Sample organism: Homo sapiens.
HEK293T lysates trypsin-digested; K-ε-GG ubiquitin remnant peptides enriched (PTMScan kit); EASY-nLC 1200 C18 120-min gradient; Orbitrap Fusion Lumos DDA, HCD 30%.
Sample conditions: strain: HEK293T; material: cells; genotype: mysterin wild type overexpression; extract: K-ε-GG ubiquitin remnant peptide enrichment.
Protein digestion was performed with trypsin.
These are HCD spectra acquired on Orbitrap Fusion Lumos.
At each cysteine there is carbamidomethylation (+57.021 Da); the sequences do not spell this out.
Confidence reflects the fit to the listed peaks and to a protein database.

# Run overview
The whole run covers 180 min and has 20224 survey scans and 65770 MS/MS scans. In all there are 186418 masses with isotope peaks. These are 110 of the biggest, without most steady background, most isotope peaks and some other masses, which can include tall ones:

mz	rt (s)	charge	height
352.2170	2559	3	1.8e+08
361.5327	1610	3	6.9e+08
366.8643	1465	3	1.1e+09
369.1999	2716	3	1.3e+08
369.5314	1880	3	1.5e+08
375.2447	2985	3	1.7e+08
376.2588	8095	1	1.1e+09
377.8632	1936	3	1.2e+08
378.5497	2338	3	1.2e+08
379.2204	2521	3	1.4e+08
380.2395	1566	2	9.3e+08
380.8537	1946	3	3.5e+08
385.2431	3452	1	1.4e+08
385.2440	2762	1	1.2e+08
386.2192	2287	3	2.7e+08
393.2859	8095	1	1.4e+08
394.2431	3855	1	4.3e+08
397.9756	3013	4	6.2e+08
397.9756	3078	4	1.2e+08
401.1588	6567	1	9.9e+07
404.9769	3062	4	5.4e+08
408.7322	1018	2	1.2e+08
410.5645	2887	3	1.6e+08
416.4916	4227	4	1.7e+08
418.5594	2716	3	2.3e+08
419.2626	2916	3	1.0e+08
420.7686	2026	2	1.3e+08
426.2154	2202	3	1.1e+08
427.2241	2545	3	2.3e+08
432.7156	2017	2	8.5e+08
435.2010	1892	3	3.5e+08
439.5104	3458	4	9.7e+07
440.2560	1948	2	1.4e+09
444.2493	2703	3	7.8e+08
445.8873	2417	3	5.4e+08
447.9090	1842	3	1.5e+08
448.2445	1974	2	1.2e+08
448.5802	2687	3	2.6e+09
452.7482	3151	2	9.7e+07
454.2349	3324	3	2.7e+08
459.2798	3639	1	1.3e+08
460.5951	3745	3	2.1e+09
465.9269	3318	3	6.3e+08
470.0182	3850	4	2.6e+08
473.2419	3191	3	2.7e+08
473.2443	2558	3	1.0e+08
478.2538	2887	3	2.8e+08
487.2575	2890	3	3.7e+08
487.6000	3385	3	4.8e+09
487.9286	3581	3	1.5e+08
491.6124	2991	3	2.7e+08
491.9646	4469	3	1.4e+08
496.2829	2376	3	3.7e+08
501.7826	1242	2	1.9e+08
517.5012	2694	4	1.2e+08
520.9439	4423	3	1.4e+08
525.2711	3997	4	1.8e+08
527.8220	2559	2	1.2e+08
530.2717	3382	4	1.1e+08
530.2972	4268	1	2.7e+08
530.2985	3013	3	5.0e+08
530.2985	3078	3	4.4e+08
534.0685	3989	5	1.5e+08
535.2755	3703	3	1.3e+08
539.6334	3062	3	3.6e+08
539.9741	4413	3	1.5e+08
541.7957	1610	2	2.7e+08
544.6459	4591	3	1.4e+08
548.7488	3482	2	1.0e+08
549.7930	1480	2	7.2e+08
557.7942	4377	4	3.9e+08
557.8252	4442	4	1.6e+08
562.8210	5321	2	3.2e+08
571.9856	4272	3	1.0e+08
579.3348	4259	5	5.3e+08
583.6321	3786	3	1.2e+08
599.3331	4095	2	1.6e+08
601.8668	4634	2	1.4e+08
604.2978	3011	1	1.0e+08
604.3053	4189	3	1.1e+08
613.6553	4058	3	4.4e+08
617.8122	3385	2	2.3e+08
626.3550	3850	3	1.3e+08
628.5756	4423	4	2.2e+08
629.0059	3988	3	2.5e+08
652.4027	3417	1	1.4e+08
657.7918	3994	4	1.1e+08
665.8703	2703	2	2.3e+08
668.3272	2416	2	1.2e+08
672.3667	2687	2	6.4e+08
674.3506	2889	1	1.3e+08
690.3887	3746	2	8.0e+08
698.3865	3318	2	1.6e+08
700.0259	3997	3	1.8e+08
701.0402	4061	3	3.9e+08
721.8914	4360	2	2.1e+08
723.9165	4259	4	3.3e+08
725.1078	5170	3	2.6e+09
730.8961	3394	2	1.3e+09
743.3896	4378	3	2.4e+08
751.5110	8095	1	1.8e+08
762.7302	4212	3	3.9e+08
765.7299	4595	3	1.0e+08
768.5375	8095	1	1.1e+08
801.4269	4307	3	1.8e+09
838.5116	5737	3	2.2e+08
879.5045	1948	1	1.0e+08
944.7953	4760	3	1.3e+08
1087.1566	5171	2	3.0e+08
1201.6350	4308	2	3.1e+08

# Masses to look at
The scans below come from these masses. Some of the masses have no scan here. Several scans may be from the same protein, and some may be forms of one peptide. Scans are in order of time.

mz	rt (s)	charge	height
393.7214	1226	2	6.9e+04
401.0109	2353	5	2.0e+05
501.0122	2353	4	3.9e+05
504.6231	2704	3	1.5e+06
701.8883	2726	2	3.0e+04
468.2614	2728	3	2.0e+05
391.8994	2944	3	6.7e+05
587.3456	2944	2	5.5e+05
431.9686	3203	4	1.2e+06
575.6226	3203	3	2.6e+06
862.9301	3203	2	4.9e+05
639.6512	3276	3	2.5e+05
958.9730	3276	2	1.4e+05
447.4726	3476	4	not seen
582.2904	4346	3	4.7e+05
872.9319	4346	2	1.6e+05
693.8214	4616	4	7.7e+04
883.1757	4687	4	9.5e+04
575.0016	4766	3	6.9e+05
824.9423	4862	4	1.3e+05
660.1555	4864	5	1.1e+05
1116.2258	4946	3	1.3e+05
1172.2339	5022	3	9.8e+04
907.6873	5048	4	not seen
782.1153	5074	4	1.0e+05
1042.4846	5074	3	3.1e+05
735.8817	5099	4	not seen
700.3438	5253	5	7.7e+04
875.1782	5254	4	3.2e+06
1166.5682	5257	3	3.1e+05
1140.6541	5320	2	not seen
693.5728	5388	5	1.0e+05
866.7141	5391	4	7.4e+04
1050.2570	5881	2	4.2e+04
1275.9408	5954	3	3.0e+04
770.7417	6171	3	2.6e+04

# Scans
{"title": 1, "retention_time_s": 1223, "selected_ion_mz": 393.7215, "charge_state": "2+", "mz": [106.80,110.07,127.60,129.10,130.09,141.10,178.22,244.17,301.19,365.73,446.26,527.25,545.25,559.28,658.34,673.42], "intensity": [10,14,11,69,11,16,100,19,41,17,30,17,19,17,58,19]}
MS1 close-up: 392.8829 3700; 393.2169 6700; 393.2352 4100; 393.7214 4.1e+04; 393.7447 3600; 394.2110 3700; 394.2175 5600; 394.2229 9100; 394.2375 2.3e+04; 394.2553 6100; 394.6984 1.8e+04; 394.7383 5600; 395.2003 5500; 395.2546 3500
Proposed peptide: KLEDGPK (0.98)
Protein: Elongation factor 1-alpha 1 (EEF1A1, P68104) (or a close relative)
Assignments: 244.17 (y2+); 301.19 (y3+); 545.25 (y5+); 658.34 (y6+); 129.10 (y1-H2O+); 130.09 (y1-NH3+); 527.25 (y5-H2O+)

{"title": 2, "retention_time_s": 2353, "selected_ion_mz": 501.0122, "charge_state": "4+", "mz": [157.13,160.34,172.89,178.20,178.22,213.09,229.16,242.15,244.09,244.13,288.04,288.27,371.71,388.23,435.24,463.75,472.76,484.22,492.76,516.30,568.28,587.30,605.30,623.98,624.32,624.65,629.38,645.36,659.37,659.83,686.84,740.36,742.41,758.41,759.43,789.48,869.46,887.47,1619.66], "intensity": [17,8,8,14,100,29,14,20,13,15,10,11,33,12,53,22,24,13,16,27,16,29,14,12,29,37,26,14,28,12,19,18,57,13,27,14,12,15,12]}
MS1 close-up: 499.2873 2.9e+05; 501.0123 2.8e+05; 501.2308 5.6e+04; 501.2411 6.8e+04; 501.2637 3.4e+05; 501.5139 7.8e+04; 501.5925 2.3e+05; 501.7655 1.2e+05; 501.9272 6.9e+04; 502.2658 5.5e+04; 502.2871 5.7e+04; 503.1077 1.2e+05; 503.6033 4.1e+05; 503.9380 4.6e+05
Proposed peptide: LQVK[GG]EHQHEEIQNVR (0.90)
Protein: Atlastin-3 (ATL3, Q6DD88)
Assignments: 388.23 (y3+); 516.30 (y4+); 629.38 (y5+); 758.41 (y6+); 887.47 (y7+); 587.30 (y13+++); 242.15 (b2+); 686.84 (b10++); 869.46 (y7-H2O+); 568.28 (y9-NH3++)

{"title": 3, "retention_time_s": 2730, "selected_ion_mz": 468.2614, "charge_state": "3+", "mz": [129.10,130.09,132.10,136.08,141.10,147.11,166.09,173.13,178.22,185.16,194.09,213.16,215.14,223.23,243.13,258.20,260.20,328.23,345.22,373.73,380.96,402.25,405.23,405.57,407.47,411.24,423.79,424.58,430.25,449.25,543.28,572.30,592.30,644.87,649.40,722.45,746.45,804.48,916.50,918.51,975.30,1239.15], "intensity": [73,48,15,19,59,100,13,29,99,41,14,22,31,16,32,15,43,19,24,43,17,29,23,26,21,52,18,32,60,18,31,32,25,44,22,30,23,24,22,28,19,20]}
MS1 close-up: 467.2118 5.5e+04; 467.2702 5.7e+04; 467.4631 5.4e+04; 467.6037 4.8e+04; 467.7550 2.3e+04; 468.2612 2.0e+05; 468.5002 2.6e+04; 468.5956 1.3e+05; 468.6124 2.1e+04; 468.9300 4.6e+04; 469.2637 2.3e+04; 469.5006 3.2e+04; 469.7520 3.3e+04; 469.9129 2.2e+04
Proposed peptide: K[GG]LEDGPK[GG]FLK (0.85); alternatively other (0.15)
Protein: Elongation factor 1-alpha 1 (EEF1A1, P68104) (or a close relative)
Assignments: 147.11 (y1+); 260.20 (y2+); 649.40 (y4+); 746.45 (y5+); 373.73 (y5++); 402.25 (y6++); 918.51 (y7+); 572.30 (b8++); 129.10 (y1-H2O+); 130.09 (y1-NH3+); 328.23 (a2+)

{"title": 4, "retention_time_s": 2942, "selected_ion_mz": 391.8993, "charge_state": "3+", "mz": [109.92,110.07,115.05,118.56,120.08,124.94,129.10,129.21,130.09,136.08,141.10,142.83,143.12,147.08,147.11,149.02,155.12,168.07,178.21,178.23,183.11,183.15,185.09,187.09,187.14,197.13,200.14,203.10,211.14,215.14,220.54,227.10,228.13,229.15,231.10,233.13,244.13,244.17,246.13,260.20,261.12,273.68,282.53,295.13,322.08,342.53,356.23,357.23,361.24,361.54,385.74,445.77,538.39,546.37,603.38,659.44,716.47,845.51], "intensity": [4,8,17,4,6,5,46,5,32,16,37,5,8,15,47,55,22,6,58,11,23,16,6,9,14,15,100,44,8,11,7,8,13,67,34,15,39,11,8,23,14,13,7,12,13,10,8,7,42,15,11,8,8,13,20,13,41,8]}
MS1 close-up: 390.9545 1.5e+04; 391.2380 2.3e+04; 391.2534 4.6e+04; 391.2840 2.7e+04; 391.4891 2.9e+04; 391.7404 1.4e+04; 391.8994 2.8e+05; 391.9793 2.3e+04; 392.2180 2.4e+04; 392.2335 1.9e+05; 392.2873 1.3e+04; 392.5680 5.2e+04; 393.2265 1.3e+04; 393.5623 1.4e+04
Proposed peptide: NITELK[GG]TLK (0.99)
Protein: Replication factor C subunit 5 (RFC5, P40937)
Assignments: 147.11 (y1+); 260.20 (y2+); 361.24 (y3+); 603.38 (y4+); 716.47 (y5+); 845.51 (y6+); 228.13 (b2+); 129.10 (y1-H2O+); 130.09 (y1-NH3+); 200.14 (a2+)

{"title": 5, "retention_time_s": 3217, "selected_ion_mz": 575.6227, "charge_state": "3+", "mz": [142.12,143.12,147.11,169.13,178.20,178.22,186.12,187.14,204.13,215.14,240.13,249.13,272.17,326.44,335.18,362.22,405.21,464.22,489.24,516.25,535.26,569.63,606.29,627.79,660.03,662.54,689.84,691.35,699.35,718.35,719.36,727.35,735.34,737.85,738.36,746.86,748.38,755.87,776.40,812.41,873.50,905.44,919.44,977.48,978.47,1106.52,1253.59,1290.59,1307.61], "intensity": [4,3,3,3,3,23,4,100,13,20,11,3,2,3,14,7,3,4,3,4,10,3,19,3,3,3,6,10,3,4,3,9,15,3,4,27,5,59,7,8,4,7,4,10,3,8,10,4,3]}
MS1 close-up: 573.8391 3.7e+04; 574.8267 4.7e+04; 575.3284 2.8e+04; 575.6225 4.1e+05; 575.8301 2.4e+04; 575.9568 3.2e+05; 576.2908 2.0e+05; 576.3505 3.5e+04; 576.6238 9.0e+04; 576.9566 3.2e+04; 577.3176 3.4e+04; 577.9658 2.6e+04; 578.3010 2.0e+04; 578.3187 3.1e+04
Proposed peptide: TIEKFEK[GG]EAAEMGK (0.99)
Protein: Elongation factor 1-alpha 1 (EEF1A1, P68104) (or a close relative)
Assignments: 147.11 (y1+); 204.13 (y2+); 335.18 (y3+); 464.22 (y4+); 535.26 (y5+); 606.29 (y6+); 735.34 (y7+); 977.48 (y8+); 489.24 (y8++); 1106.52 (y9+); 1253.59 (y10+); 691.35 (y11++); 755.87 (y12++); 812.41 (y13++); 215.14 (b2+); 186.12 (y2-H2O+); 746.86 (y12-H2O++); 187.14 (a2+); 569.63 (precursor-H2O+++)

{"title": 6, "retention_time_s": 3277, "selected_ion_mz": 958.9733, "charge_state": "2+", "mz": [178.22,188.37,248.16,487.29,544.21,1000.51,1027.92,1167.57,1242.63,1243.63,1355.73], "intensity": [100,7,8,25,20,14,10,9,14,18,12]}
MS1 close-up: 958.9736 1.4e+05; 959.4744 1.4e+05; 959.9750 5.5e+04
Proposed peptide: [Acetyl]-METSALK[GG]QQEQPAATK (0.90)
Protein: Replication factor C subunit 5 (RFC5, P40937)
Assignments: 248.16 (y2+); 487.29 (y5+); 1000.51 (y9+); 1242.63 (y10+); 1355.73 (y11+); 544.21 (b5-H2O+); 1243.63 (y10+ 13C)

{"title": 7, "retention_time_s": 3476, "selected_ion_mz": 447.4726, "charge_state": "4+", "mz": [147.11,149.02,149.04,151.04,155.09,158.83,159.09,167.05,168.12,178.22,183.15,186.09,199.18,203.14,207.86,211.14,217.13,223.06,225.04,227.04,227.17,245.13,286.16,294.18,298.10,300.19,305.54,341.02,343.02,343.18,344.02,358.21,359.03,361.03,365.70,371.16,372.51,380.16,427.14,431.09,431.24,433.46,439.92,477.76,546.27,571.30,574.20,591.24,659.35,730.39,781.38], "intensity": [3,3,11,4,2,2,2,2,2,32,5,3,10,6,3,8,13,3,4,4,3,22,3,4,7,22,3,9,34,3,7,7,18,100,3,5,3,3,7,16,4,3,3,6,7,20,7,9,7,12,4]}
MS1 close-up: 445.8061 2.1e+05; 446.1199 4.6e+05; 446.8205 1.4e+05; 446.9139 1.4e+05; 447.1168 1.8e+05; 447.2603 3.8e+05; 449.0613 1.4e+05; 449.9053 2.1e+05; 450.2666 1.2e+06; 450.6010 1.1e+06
Proposed peptide: HCEFK[GG]QLALDHFK (0.90)
Protein: Atlastin-3 (ATL3, Q6DD88)
Assignments: 147.11 (y1+); 294.18 (y2+); 431.24 (y3+); 546.27 (y4+); 659.35 (y5+); 730.39 (y6+); 365.70 (y6++); 298.10 (b2+); 427.14 (b3+); 574.20 (b4+); 477.76 (y8-NH3++)

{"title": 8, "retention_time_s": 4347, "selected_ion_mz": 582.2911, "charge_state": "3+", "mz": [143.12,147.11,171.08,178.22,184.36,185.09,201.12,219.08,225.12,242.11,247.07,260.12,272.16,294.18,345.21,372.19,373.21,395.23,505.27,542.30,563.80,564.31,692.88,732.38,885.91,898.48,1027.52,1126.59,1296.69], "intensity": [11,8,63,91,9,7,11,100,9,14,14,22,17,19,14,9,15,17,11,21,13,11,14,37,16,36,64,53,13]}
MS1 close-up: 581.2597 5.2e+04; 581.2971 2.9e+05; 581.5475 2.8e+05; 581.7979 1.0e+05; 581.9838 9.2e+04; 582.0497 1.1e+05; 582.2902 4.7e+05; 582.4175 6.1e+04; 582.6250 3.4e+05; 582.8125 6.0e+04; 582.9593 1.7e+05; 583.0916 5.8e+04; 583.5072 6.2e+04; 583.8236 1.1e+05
Proposed peptide: DMTTGIVENK[GG]FTFK (0.99)
Protein: Guanine nucleotide-binding protein G(z) subunit alpha (GNAZ, P19086)
Assignments: 147.11 (y1+); 294.18 (y2+); 395.23 (y3+); 542.30 (y4+); 898.48 (y6+); 1027.52 (y7+); 1126.59 (y8+); 563.80 (y8++); 1296.69 (y10+); 247.07 (b2+); 219.08 (a2+); 242.11 (int(TTG-H2O)); 260.12 (int(TTG)); 272.16 (int(TGI)); 373.21 (int(TTGI))

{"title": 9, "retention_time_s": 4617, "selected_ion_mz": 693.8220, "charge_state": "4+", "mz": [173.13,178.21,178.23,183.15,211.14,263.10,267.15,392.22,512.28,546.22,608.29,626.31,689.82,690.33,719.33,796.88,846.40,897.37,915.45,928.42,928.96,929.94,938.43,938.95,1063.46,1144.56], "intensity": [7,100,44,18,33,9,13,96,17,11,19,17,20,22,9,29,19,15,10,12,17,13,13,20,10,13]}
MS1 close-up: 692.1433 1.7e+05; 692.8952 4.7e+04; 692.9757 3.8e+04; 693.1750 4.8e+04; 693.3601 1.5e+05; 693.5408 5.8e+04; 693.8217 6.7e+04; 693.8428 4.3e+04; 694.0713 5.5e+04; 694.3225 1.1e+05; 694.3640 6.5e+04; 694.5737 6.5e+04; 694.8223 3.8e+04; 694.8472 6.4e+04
Proposed peptide: FFGPGEFDPSVDVYAMKSHESSPK[GG] (0.45); alternatively FFGPGEFDPSVDVYAMK[GG]SHESSPK (0.45)
These differ only in where the modification sits.
Protein: Phosphatidylinositol 5-phosphate 4-kinase type-2 beta (PIP4K2B, P78356)
Assignments, taking the likeliest candidate: 1144.56 (y9+); 608.29 (y10++); 689.82 (y11++); 796.88 (y13++); 846.40 (y14++); 938.43 (y16++); 897.37 (b8+); 929.94 (y16-NH3++); 1063.46 (b10-H2O+); 267.15 (a2+); 546.22 (int(PGEFD)); 690.33 (y11++ 13C)

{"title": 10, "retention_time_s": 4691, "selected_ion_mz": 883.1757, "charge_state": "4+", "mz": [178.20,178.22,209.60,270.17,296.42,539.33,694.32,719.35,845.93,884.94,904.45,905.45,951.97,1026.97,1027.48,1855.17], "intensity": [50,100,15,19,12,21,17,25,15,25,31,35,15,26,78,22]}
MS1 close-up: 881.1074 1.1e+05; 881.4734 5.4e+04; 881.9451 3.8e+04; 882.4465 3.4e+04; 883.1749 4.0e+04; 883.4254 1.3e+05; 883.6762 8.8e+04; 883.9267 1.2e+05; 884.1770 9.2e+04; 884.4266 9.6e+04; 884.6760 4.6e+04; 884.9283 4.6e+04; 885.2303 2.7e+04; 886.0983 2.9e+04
Proposed peptide: FLK[GG]SGDAAIVDM[Oxidation]VPGKPM[Oxidation]CVESFSDYPPLGR (0.55); alternatively other (0.45)
Protein: Elongation factor 1-alpha 1 (EEF1A1, P68104) (or a close relative), if the peptide is right
Assignments: 539.33 (y5+); 270.17 (y5++); 1026.97 (y18++); 904.45 (b8+); 905.45 (b8+ 13C)

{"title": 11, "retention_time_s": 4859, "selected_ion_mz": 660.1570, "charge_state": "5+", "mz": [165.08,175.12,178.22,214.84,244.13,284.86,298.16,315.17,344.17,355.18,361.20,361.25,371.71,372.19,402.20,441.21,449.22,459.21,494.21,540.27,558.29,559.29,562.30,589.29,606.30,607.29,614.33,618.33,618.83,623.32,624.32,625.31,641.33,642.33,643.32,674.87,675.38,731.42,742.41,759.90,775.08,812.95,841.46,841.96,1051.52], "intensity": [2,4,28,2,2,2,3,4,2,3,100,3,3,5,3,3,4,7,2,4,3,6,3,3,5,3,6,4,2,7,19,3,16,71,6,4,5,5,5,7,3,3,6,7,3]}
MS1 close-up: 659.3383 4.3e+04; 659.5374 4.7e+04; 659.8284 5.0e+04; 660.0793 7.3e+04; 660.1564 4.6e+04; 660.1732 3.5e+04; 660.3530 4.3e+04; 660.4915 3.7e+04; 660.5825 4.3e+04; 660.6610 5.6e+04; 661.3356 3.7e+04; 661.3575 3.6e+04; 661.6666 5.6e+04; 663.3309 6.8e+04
Proposed peptide: FINEDRLPHLLLYGPPGTGK[GG]TSTILACAK (0.85); alternatively other (0.15)
Protein: Replication factor C subunit 5 (RFC5, P40937)
Assignments: 449.22 (y4+); 562.30 (y5+); 675.38 (y6+); 759.90 (y14++); 558.29 (y16+++); 618.33 (b10++); 674.87 (b11++); 731.42 (b12++); 812.95 (b13++); 841.46 (b14++); 841.96 (b14++ 13C)

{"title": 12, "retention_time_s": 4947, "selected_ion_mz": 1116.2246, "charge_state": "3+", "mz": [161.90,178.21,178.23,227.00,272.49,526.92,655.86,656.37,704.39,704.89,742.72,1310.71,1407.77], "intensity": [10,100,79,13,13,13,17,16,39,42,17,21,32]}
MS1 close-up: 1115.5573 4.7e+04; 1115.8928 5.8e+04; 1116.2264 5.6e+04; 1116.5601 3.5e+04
Proposed peptide: VHTAM[Oxidation]QTGRTEDDLVPTAPSLGTK[GG]EGYLTK (0.30); alternatively VHTAM[Oxidation]QTGRTEDDLVPTAPSLGTKEGYLTK[GG] (0.30); alternatively other (0.40)
These differ only in where the modification sits.
Protein: Dual adapter for phosphotyrosine and 3-phosphotyrosine and 3-phosphoinositide (DAPP1, Q9UN19), if the peptide is right
Assignments, taking the likeliest candidate: 1310.71 (y11+); 655.86 (y11++); 1407.77 (y12+); 704.39 (y12++); 704.89 (y12++ 13C)

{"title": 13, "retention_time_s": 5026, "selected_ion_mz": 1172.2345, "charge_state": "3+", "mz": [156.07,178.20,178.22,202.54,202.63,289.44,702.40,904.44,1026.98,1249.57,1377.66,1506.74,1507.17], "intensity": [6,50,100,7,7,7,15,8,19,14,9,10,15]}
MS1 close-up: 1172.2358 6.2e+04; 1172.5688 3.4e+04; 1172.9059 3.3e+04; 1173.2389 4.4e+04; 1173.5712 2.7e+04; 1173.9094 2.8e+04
Proposed peptide: FLK[GG]SGDAAIVDMVPGKPM[Oxidation]CVESFSDYPPLGR via the M+1 peak (0.50); alternatively FLK[GG]SGDAAIVDMVP[Oxidation]GKPMCVESFSDYPPLGR via the M+1 peak (0.10); alternatively other (0.40)
These differ only in where the modification sits.
Protein: Elongation factor 1-alpha 1 (EEF1A1, P68104) (or a close relative), if the peptide is right
Assignments, taking the likeliest candidate: 702.40 (y6+); 1026.98 (y18++); 904.44 (b8+); 1249.57 (y11-H2O+)

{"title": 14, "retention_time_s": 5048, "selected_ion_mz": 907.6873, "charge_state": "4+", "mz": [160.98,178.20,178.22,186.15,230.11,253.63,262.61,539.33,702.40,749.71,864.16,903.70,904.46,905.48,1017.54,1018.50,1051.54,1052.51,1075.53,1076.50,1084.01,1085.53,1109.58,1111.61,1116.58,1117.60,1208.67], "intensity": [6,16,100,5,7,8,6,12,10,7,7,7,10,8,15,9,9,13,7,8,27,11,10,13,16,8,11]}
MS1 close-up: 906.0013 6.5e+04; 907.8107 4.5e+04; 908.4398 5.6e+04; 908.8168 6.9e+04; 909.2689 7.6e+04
Proposed peptide: no reliable match

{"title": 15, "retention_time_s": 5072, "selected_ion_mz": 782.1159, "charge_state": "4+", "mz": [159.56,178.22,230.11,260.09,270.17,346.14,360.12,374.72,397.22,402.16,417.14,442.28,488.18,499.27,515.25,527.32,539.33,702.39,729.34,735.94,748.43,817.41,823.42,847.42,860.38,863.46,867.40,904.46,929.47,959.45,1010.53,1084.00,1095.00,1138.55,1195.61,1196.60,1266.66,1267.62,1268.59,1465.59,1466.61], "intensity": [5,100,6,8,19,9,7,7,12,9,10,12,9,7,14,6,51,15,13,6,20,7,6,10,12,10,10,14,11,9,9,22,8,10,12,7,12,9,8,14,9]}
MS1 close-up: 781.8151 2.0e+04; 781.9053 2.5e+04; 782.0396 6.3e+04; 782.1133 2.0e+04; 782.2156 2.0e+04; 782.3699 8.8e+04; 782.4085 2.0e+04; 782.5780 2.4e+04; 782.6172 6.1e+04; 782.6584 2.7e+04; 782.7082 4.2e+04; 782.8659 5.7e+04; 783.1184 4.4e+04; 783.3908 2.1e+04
Proposed peptide: SGDAAIVDMVPGK[GG]PM[Oxidation]CVESFSDYPPLGR (0.90)
Protein: Elongation factor 1-alpha 1 (EEF1A1, P68104) (or a close relative)
Assignments: 442.28 (y4+); 539.33 (y5+); 270.17 (y5++); 702.39 (y6+); 817.41 (y7+); 904.46 (y8+); 1138.55 (y10+); 1084.00 (y18++); 260.09 (b3+); 402.16 (b5+); 515.25 (b6+); 729.34 (b8+); 860.38 (b9+); 959.45 (b10+); 346.14 (int(VDM)); 397.22 (int(PGK[GG]))

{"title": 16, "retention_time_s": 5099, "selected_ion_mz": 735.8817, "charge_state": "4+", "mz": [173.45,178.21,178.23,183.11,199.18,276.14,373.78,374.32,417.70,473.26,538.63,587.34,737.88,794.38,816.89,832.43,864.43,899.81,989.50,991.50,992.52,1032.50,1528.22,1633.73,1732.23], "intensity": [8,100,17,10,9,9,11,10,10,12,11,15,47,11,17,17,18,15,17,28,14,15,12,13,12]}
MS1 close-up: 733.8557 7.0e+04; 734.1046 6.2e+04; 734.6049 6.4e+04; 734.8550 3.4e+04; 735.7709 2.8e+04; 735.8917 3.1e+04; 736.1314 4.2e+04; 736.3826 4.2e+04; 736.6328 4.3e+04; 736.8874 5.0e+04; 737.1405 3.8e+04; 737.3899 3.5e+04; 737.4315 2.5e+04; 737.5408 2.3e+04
Proposed peptide: HIGNDIVTIVFQEPGSK[GG]PFCPTTIR (0.60); alternatively other (0.40)
Protein: Signal-induced proliferation-associated protein 1 (SIPA1, Q96FS4), if the peptide is right
Assignments: 587.34 (y5+); 991.50 (y8+); 737.88 (y12++); 989.50 (y16++); 473.26 (y4-NH3+); 832.43 (b8-H2O+)

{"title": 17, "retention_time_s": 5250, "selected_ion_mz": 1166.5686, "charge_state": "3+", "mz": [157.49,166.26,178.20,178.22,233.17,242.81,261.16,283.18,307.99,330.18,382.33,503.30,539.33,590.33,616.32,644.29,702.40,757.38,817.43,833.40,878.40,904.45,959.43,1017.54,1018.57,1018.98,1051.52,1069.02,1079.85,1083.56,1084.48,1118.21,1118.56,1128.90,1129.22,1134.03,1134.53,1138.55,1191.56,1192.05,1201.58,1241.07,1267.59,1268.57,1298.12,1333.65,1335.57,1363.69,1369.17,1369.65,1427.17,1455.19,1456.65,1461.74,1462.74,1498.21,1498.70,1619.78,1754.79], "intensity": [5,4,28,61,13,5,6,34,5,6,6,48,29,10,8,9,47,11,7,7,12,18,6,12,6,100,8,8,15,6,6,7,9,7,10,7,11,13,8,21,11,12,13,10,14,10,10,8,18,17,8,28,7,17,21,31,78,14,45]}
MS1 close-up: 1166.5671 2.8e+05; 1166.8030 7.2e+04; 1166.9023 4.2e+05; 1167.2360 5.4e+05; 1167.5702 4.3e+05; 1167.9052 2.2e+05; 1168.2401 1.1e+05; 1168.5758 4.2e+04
Relative to scan 15, this peptide measures about 372.25 Da heavier. The peaks in common include scan 15's y5+, y6+, y7+ and y10+.
Proposed peptide: FLK[GG]SGDAAIVDMVPGKPMCVESFSDYPPLGR (0.99)
Protein: Elongation factor 1-alpha 1 (EEF1A1, P68104) (or a close relative)
Assignments: 539.33 (y5+); 702.40 (y6+); 817.43 (y7+); 1051.52 (y9+); 1138.55 (y10+); 1267.59 (y11+); 1754.79 (y15+); 1018.98 (y18++); 1134.03 (y20++); 1191.56 (y21++); 1241.07 (y22++); 1498.21 (y28++); 1079.85 (y29+++); 261.16 (b2+); 503.30 (b3+); 590.33 (b4+); 833.40 (b7+); 904.45 (b8+); 1017.54 (b9+); 616.32 (b11++); 1461.74 (b13+); 233.17 (a2+); 283.18 (int(PGK)); 330.18 (int(K[GG]S)); 1134.53 (y20++ 13C); 1462.74 (b13+ 13C); 1498.70 (y28++ 13C)

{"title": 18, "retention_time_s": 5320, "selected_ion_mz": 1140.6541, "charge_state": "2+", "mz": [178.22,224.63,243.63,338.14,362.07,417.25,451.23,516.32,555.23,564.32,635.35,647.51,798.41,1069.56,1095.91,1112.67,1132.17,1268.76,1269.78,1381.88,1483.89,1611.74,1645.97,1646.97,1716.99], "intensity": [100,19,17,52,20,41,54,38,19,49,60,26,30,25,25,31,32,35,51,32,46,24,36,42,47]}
Proposed peptide: EHALLAYTLGVK[GG]QLIVGVNK (0.95)
Protein: Elongation factor 1-alpha 1 (EEF1A1, P68104) (or a close relative)
Assignments: 417.25 (y4+); 516.32 (y5+); 1112.67 (y9+); 1268.76 (y11+); 1381.88 (y12+); 1645.97 (y14+); 1716.99 (y15+); 338.14 (b3+); 451.23 (b4+); 564.32 (b5+); 635.35 (b6+); 798.41 (b7+); 1069.56 (b10+); 1646.97 (y14+ 13C)

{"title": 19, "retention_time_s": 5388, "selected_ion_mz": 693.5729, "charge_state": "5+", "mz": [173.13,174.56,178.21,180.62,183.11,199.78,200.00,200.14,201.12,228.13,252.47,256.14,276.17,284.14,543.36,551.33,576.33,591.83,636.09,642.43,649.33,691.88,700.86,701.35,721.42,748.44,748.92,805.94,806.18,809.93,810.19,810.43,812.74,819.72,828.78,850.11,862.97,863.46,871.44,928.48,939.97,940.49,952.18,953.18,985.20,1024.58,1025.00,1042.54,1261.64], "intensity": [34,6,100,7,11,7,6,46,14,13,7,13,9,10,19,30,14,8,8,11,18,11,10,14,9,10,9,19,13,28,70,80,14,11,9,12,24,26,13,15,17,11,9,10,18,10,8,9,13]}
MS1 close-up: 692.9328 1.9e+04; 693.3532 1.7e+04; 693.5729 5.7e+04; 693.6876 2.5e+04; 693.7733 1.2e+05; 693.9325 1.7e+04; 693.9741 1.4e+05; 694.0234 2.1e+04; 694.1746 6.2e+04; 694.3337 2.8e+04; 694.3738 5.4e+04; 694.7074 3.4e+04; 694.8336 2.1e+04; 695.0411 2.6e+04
Proposed peptide: NLPWVEK[GG]YRPQTLNDLISHQDILSTIQK (0.90)
Protein: Replication factor C subunit 5 (RFC5, P40937)
Assignments: 576.33 (y5+); 591.83 (y10++); 691.88 (y12++); 748.44 (y13++); 805.94 (y14++); 862.97 (y15++); 952.18 (y23+++); 985.20 (y24+++); 228.13 (b2+); 200.14 (a2+)

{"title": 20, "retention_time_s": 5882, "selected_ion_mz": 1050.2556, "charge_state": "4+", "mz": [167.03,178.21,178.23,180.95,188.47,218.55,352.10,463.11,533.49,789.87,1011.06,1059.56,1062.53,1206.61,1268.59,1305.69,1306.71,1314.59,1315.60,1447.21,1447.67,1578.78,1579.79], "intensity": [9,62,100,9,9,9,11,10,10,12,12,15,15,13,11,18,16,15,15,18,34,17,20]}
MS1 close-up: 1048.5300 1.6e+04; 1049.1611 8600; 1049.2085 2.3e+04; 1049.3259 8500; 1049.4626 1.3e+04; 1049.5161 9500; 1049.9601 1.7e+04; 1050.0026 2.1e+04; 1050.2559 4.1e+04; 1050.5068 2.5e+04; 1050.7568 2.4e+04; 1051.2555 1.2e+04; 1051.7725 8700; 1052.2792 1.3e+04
Proposed peptide: KIGYNPDTVAFVPISGWNGDNMLEPSANM[Oxidation]PWFK[GG]GWK via the M+1 peak (0.45); alternatively KIGYNPDTVAFVPISGWNGDNM[Oxidation]LEPSANMPWFK[GG]GWK via the M+1 peak (0.05); alternatively other (0.50)
These differ only in where the modification sits.
Protein: Elongation factor 1-alpha 1 (EEF1A1, P68104) (or a close relative), if the peptide is right
Assignments, taking the likeliest candidate: 1062.53 (y7+); 1578.78 (y12+); 789.87 (y12++); 1059.56 (b10+); 1206.61 (b11+); 1305.69 (b12+); 1579.79 (y12+ 13C)

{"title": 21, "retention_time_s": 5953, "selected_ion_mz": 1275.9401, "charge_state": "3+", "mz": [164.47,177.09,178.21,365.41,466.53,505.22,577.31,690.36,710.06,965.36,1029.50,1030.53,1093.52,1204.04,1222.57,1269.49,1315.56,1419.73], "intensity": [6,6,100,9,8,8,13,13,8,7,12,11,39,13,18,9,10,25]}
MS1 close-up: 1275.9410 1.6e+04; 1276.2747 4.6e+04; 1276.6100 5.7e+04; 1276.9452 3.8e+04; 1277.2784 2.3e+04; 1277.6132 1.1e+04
Proposed peptide: K[GG]IGYNPDTVAFVPISGWNGDNMLEPSANM[Oxidation]PWFK (0.60); alternatively other (0.40)
Protein: Elongation factor 1-alpha 1 (EEF1A1, P68104) (or a close relative), if the peptide is right
Assignments: 577.31 (y4+); 1093.52 (y9+); 1222.57 (y10+); 1204.04 (y21++); 690.36 (b5+); 1419.73 (b12+)

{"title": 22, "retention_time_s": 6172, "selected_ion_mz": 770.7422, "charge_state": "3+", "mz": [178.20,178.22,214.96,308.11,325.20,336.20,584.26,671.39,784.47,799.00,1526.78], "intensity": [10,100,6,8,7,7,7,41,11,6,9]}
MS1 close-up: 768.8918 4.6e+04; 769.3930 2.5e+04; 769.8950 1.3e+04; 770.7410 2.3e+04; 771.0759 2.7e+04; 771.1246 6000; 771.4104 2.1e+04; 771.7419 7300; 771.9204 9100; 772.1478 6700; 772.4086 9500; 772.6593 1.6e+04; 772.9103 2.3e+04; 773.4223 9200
Proposed peptide: FCLICNYLSK[GG]IIPALQSR (0.60); alternatively other (0.40)
Protein: Replication factor C subunit 5 (RFC5, P40937), if the peptide is right
Assignments: 671.39 (y6+); 336.20 (y6++); 784.47 (y7+); 308.11 (b2+)

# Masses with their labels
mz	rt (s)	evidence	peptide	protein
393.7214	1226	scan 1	KLEDGPK	EEF1A1 (or a close relative)
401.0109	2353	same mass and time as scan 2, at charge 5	LQVK[GG]EHQHEEIQNVR	ATL3
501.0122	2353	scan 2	LQVK[GG]EHQHEEIQNVR	ATL3
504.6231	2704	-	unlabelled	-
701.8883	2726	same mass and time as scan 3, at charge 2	K[GG]LEDGPK[GG]FLK	EEF1A1 (or a close relative)
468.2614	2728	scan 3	K[GG]LEDGPK[GG]FLK	EEF1A1 (or a close relative)
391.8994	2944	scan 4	NITELK[GG]TLK	RFC5
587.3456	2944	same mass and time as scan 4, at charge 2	NITELK[GG]TLK	RFC5
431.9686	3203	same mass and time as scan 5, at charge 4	TIEKFEK[GG]EAAEMGK	EEF1A1 (or a close relative)
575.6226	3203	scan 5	TIEKFEK[GG]EAAEMGK	EEF1A1 (or a close relative)
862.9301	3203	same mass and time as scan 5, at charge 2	TIEKFEK[GG]EAAEMGK	EEF1A1 (or a close relative)
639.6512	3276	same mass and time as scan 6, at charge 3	[Acetyl]-METSALK[GG]QQEQPAATK	RFC5
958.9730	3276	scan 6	[Acetyl]-METSALK[GG]QQEQPAATK	RFC5
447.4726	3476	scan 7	HCEFK[GG]QLALDHFK	ATL3
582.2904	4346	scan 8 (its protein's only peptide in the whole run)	DMTTGIVENK[GG]FTFK	GNAZ (rests on one peptide)
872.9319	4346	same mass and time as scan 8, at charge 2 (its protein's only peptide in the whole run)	DMTTGIVENK[GG]FTFK	GNAZ (rests on one peptide)
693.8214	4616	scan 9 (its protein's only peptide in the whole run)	FFGPGEFDPSVDVYAMKSHESSPK[GG] (site uncertain)	PIP4K2B (rests on one peptide)
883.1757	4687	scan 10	FLK[GG]SGDAAIVDM[Oxidation]VPGKPM[Oxidation]CVESFSDYPPLGR (uncertain)	EEF1A1 (or a close relative), if the peptide is right
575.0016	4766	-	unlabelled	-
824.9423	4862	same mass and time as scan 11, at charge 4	FINEDRLPHLLLYGPPGTGK[GG]TSTILACAK	RFC5
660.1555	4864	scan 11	FINEDRLPHLLLYGPPGTGK[GG]TSTILACAK	RFC5
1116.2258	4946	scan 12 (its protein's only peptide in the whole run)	VHTAM[Oxidation]QTGRTEDDLVPTAPSLGTK[GG]EGYLTK (only a guess)	DAPP1, if the peptide is right (rests on one peptide)
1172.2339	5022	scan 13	FLK[GG]SGDAAIVDMVPGKPM[Oxidation]CVESFSDYPPLGR via the M+1 peak (only a guess)	EEF1A1 (or a close relative), if the peptide is right
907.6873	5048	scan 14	unlabelled	-
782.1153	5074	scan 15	SGDAAIVDMVPGK[GG]PM[Oxidation]CVESFSDYPPLGR	EEF1A1 (or a close relative)
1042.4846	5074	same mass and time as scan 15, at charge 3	SGDAAIVDMVPGK[GG]PM[Oxidation]CVESFSDYPPLGR	EEF1A1 (or a close relative)
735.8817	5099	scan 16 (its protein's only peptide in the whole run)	HIGNDIVTIVFQEPGSK[GG]PFCPTTIR (uncertain)	SIPA1, if the peptide is right (rests on one peptide)
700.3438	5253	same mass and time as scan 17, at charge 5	FLK[GG]SGDAAIVDMVPGKPMCVESFSDYPPLGR	EEF1A1 (or a close relative)
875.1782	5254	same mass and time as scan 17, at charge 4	FLK[GG]SGDAAIVDMVPGKPMCVESFSDYPPLGR	EEF1A1 (or a close relative)
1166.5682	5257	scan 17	FLK[GG]SGDAAIVDMVPGKPMCVESFSDYPPLGR	EEF1A1 (or a close relative)
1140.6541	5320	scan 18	EHALLAYTLGVK[GG]QLIVGVNK	EEF1A1 (or a close relative)
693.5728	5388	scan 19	NLPWVEK[GG]YRPQTLNDLISHQDILSTIQK	RFC5
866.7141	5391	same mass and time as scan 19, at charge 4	NLPWVEK[GG]YRPQTLNDLISHQDILSTIQK	RFC5
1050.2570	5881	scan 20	KIGYNPDTVAFVPISGWNGDNMLEPSANM[Oxidation]PWFK[GG]GWK via the M+1 peak (only a guess)	EEF1A1 (or a close relative), if the peptide is right
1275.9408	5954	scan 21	K[GG]IGYNPDTVAFVPISGWNGDNMLEPSANM[Oxidation]PWFK (uncertain)	EEF1A1 (or a close relative), if the peptide is right
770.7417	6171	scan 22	FCLICNYLSK[GG]IIPALQSR (uncertain)	RFC5, if the peptide is right

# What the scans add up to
- Scans 1, 3, 5, 15, 17 and 18: 6 peptides of Elongation factor 1-alpha 1 (EEF1A1, P68104). These scans cover residues 38-51, 135-154 and 386-423 of its 462 residues. Each could also come from a close relative. Scans 10, 13, 20 and 21 may belong here too.
- Scans 2 and 7: 2 peptides of Atlastin-3 (ATL3, Q6DD88). These scans cover residues 236-250 and 387-399 of its 541 residues.
- Scans 4, 6, 11 and 19: 4 peptides of Replication factor C subunit 5 (RFC5, P40937). These scans cover residues 1-16, 19-75 and 265-273 of its 340 residues. Scan 22 may belong here too.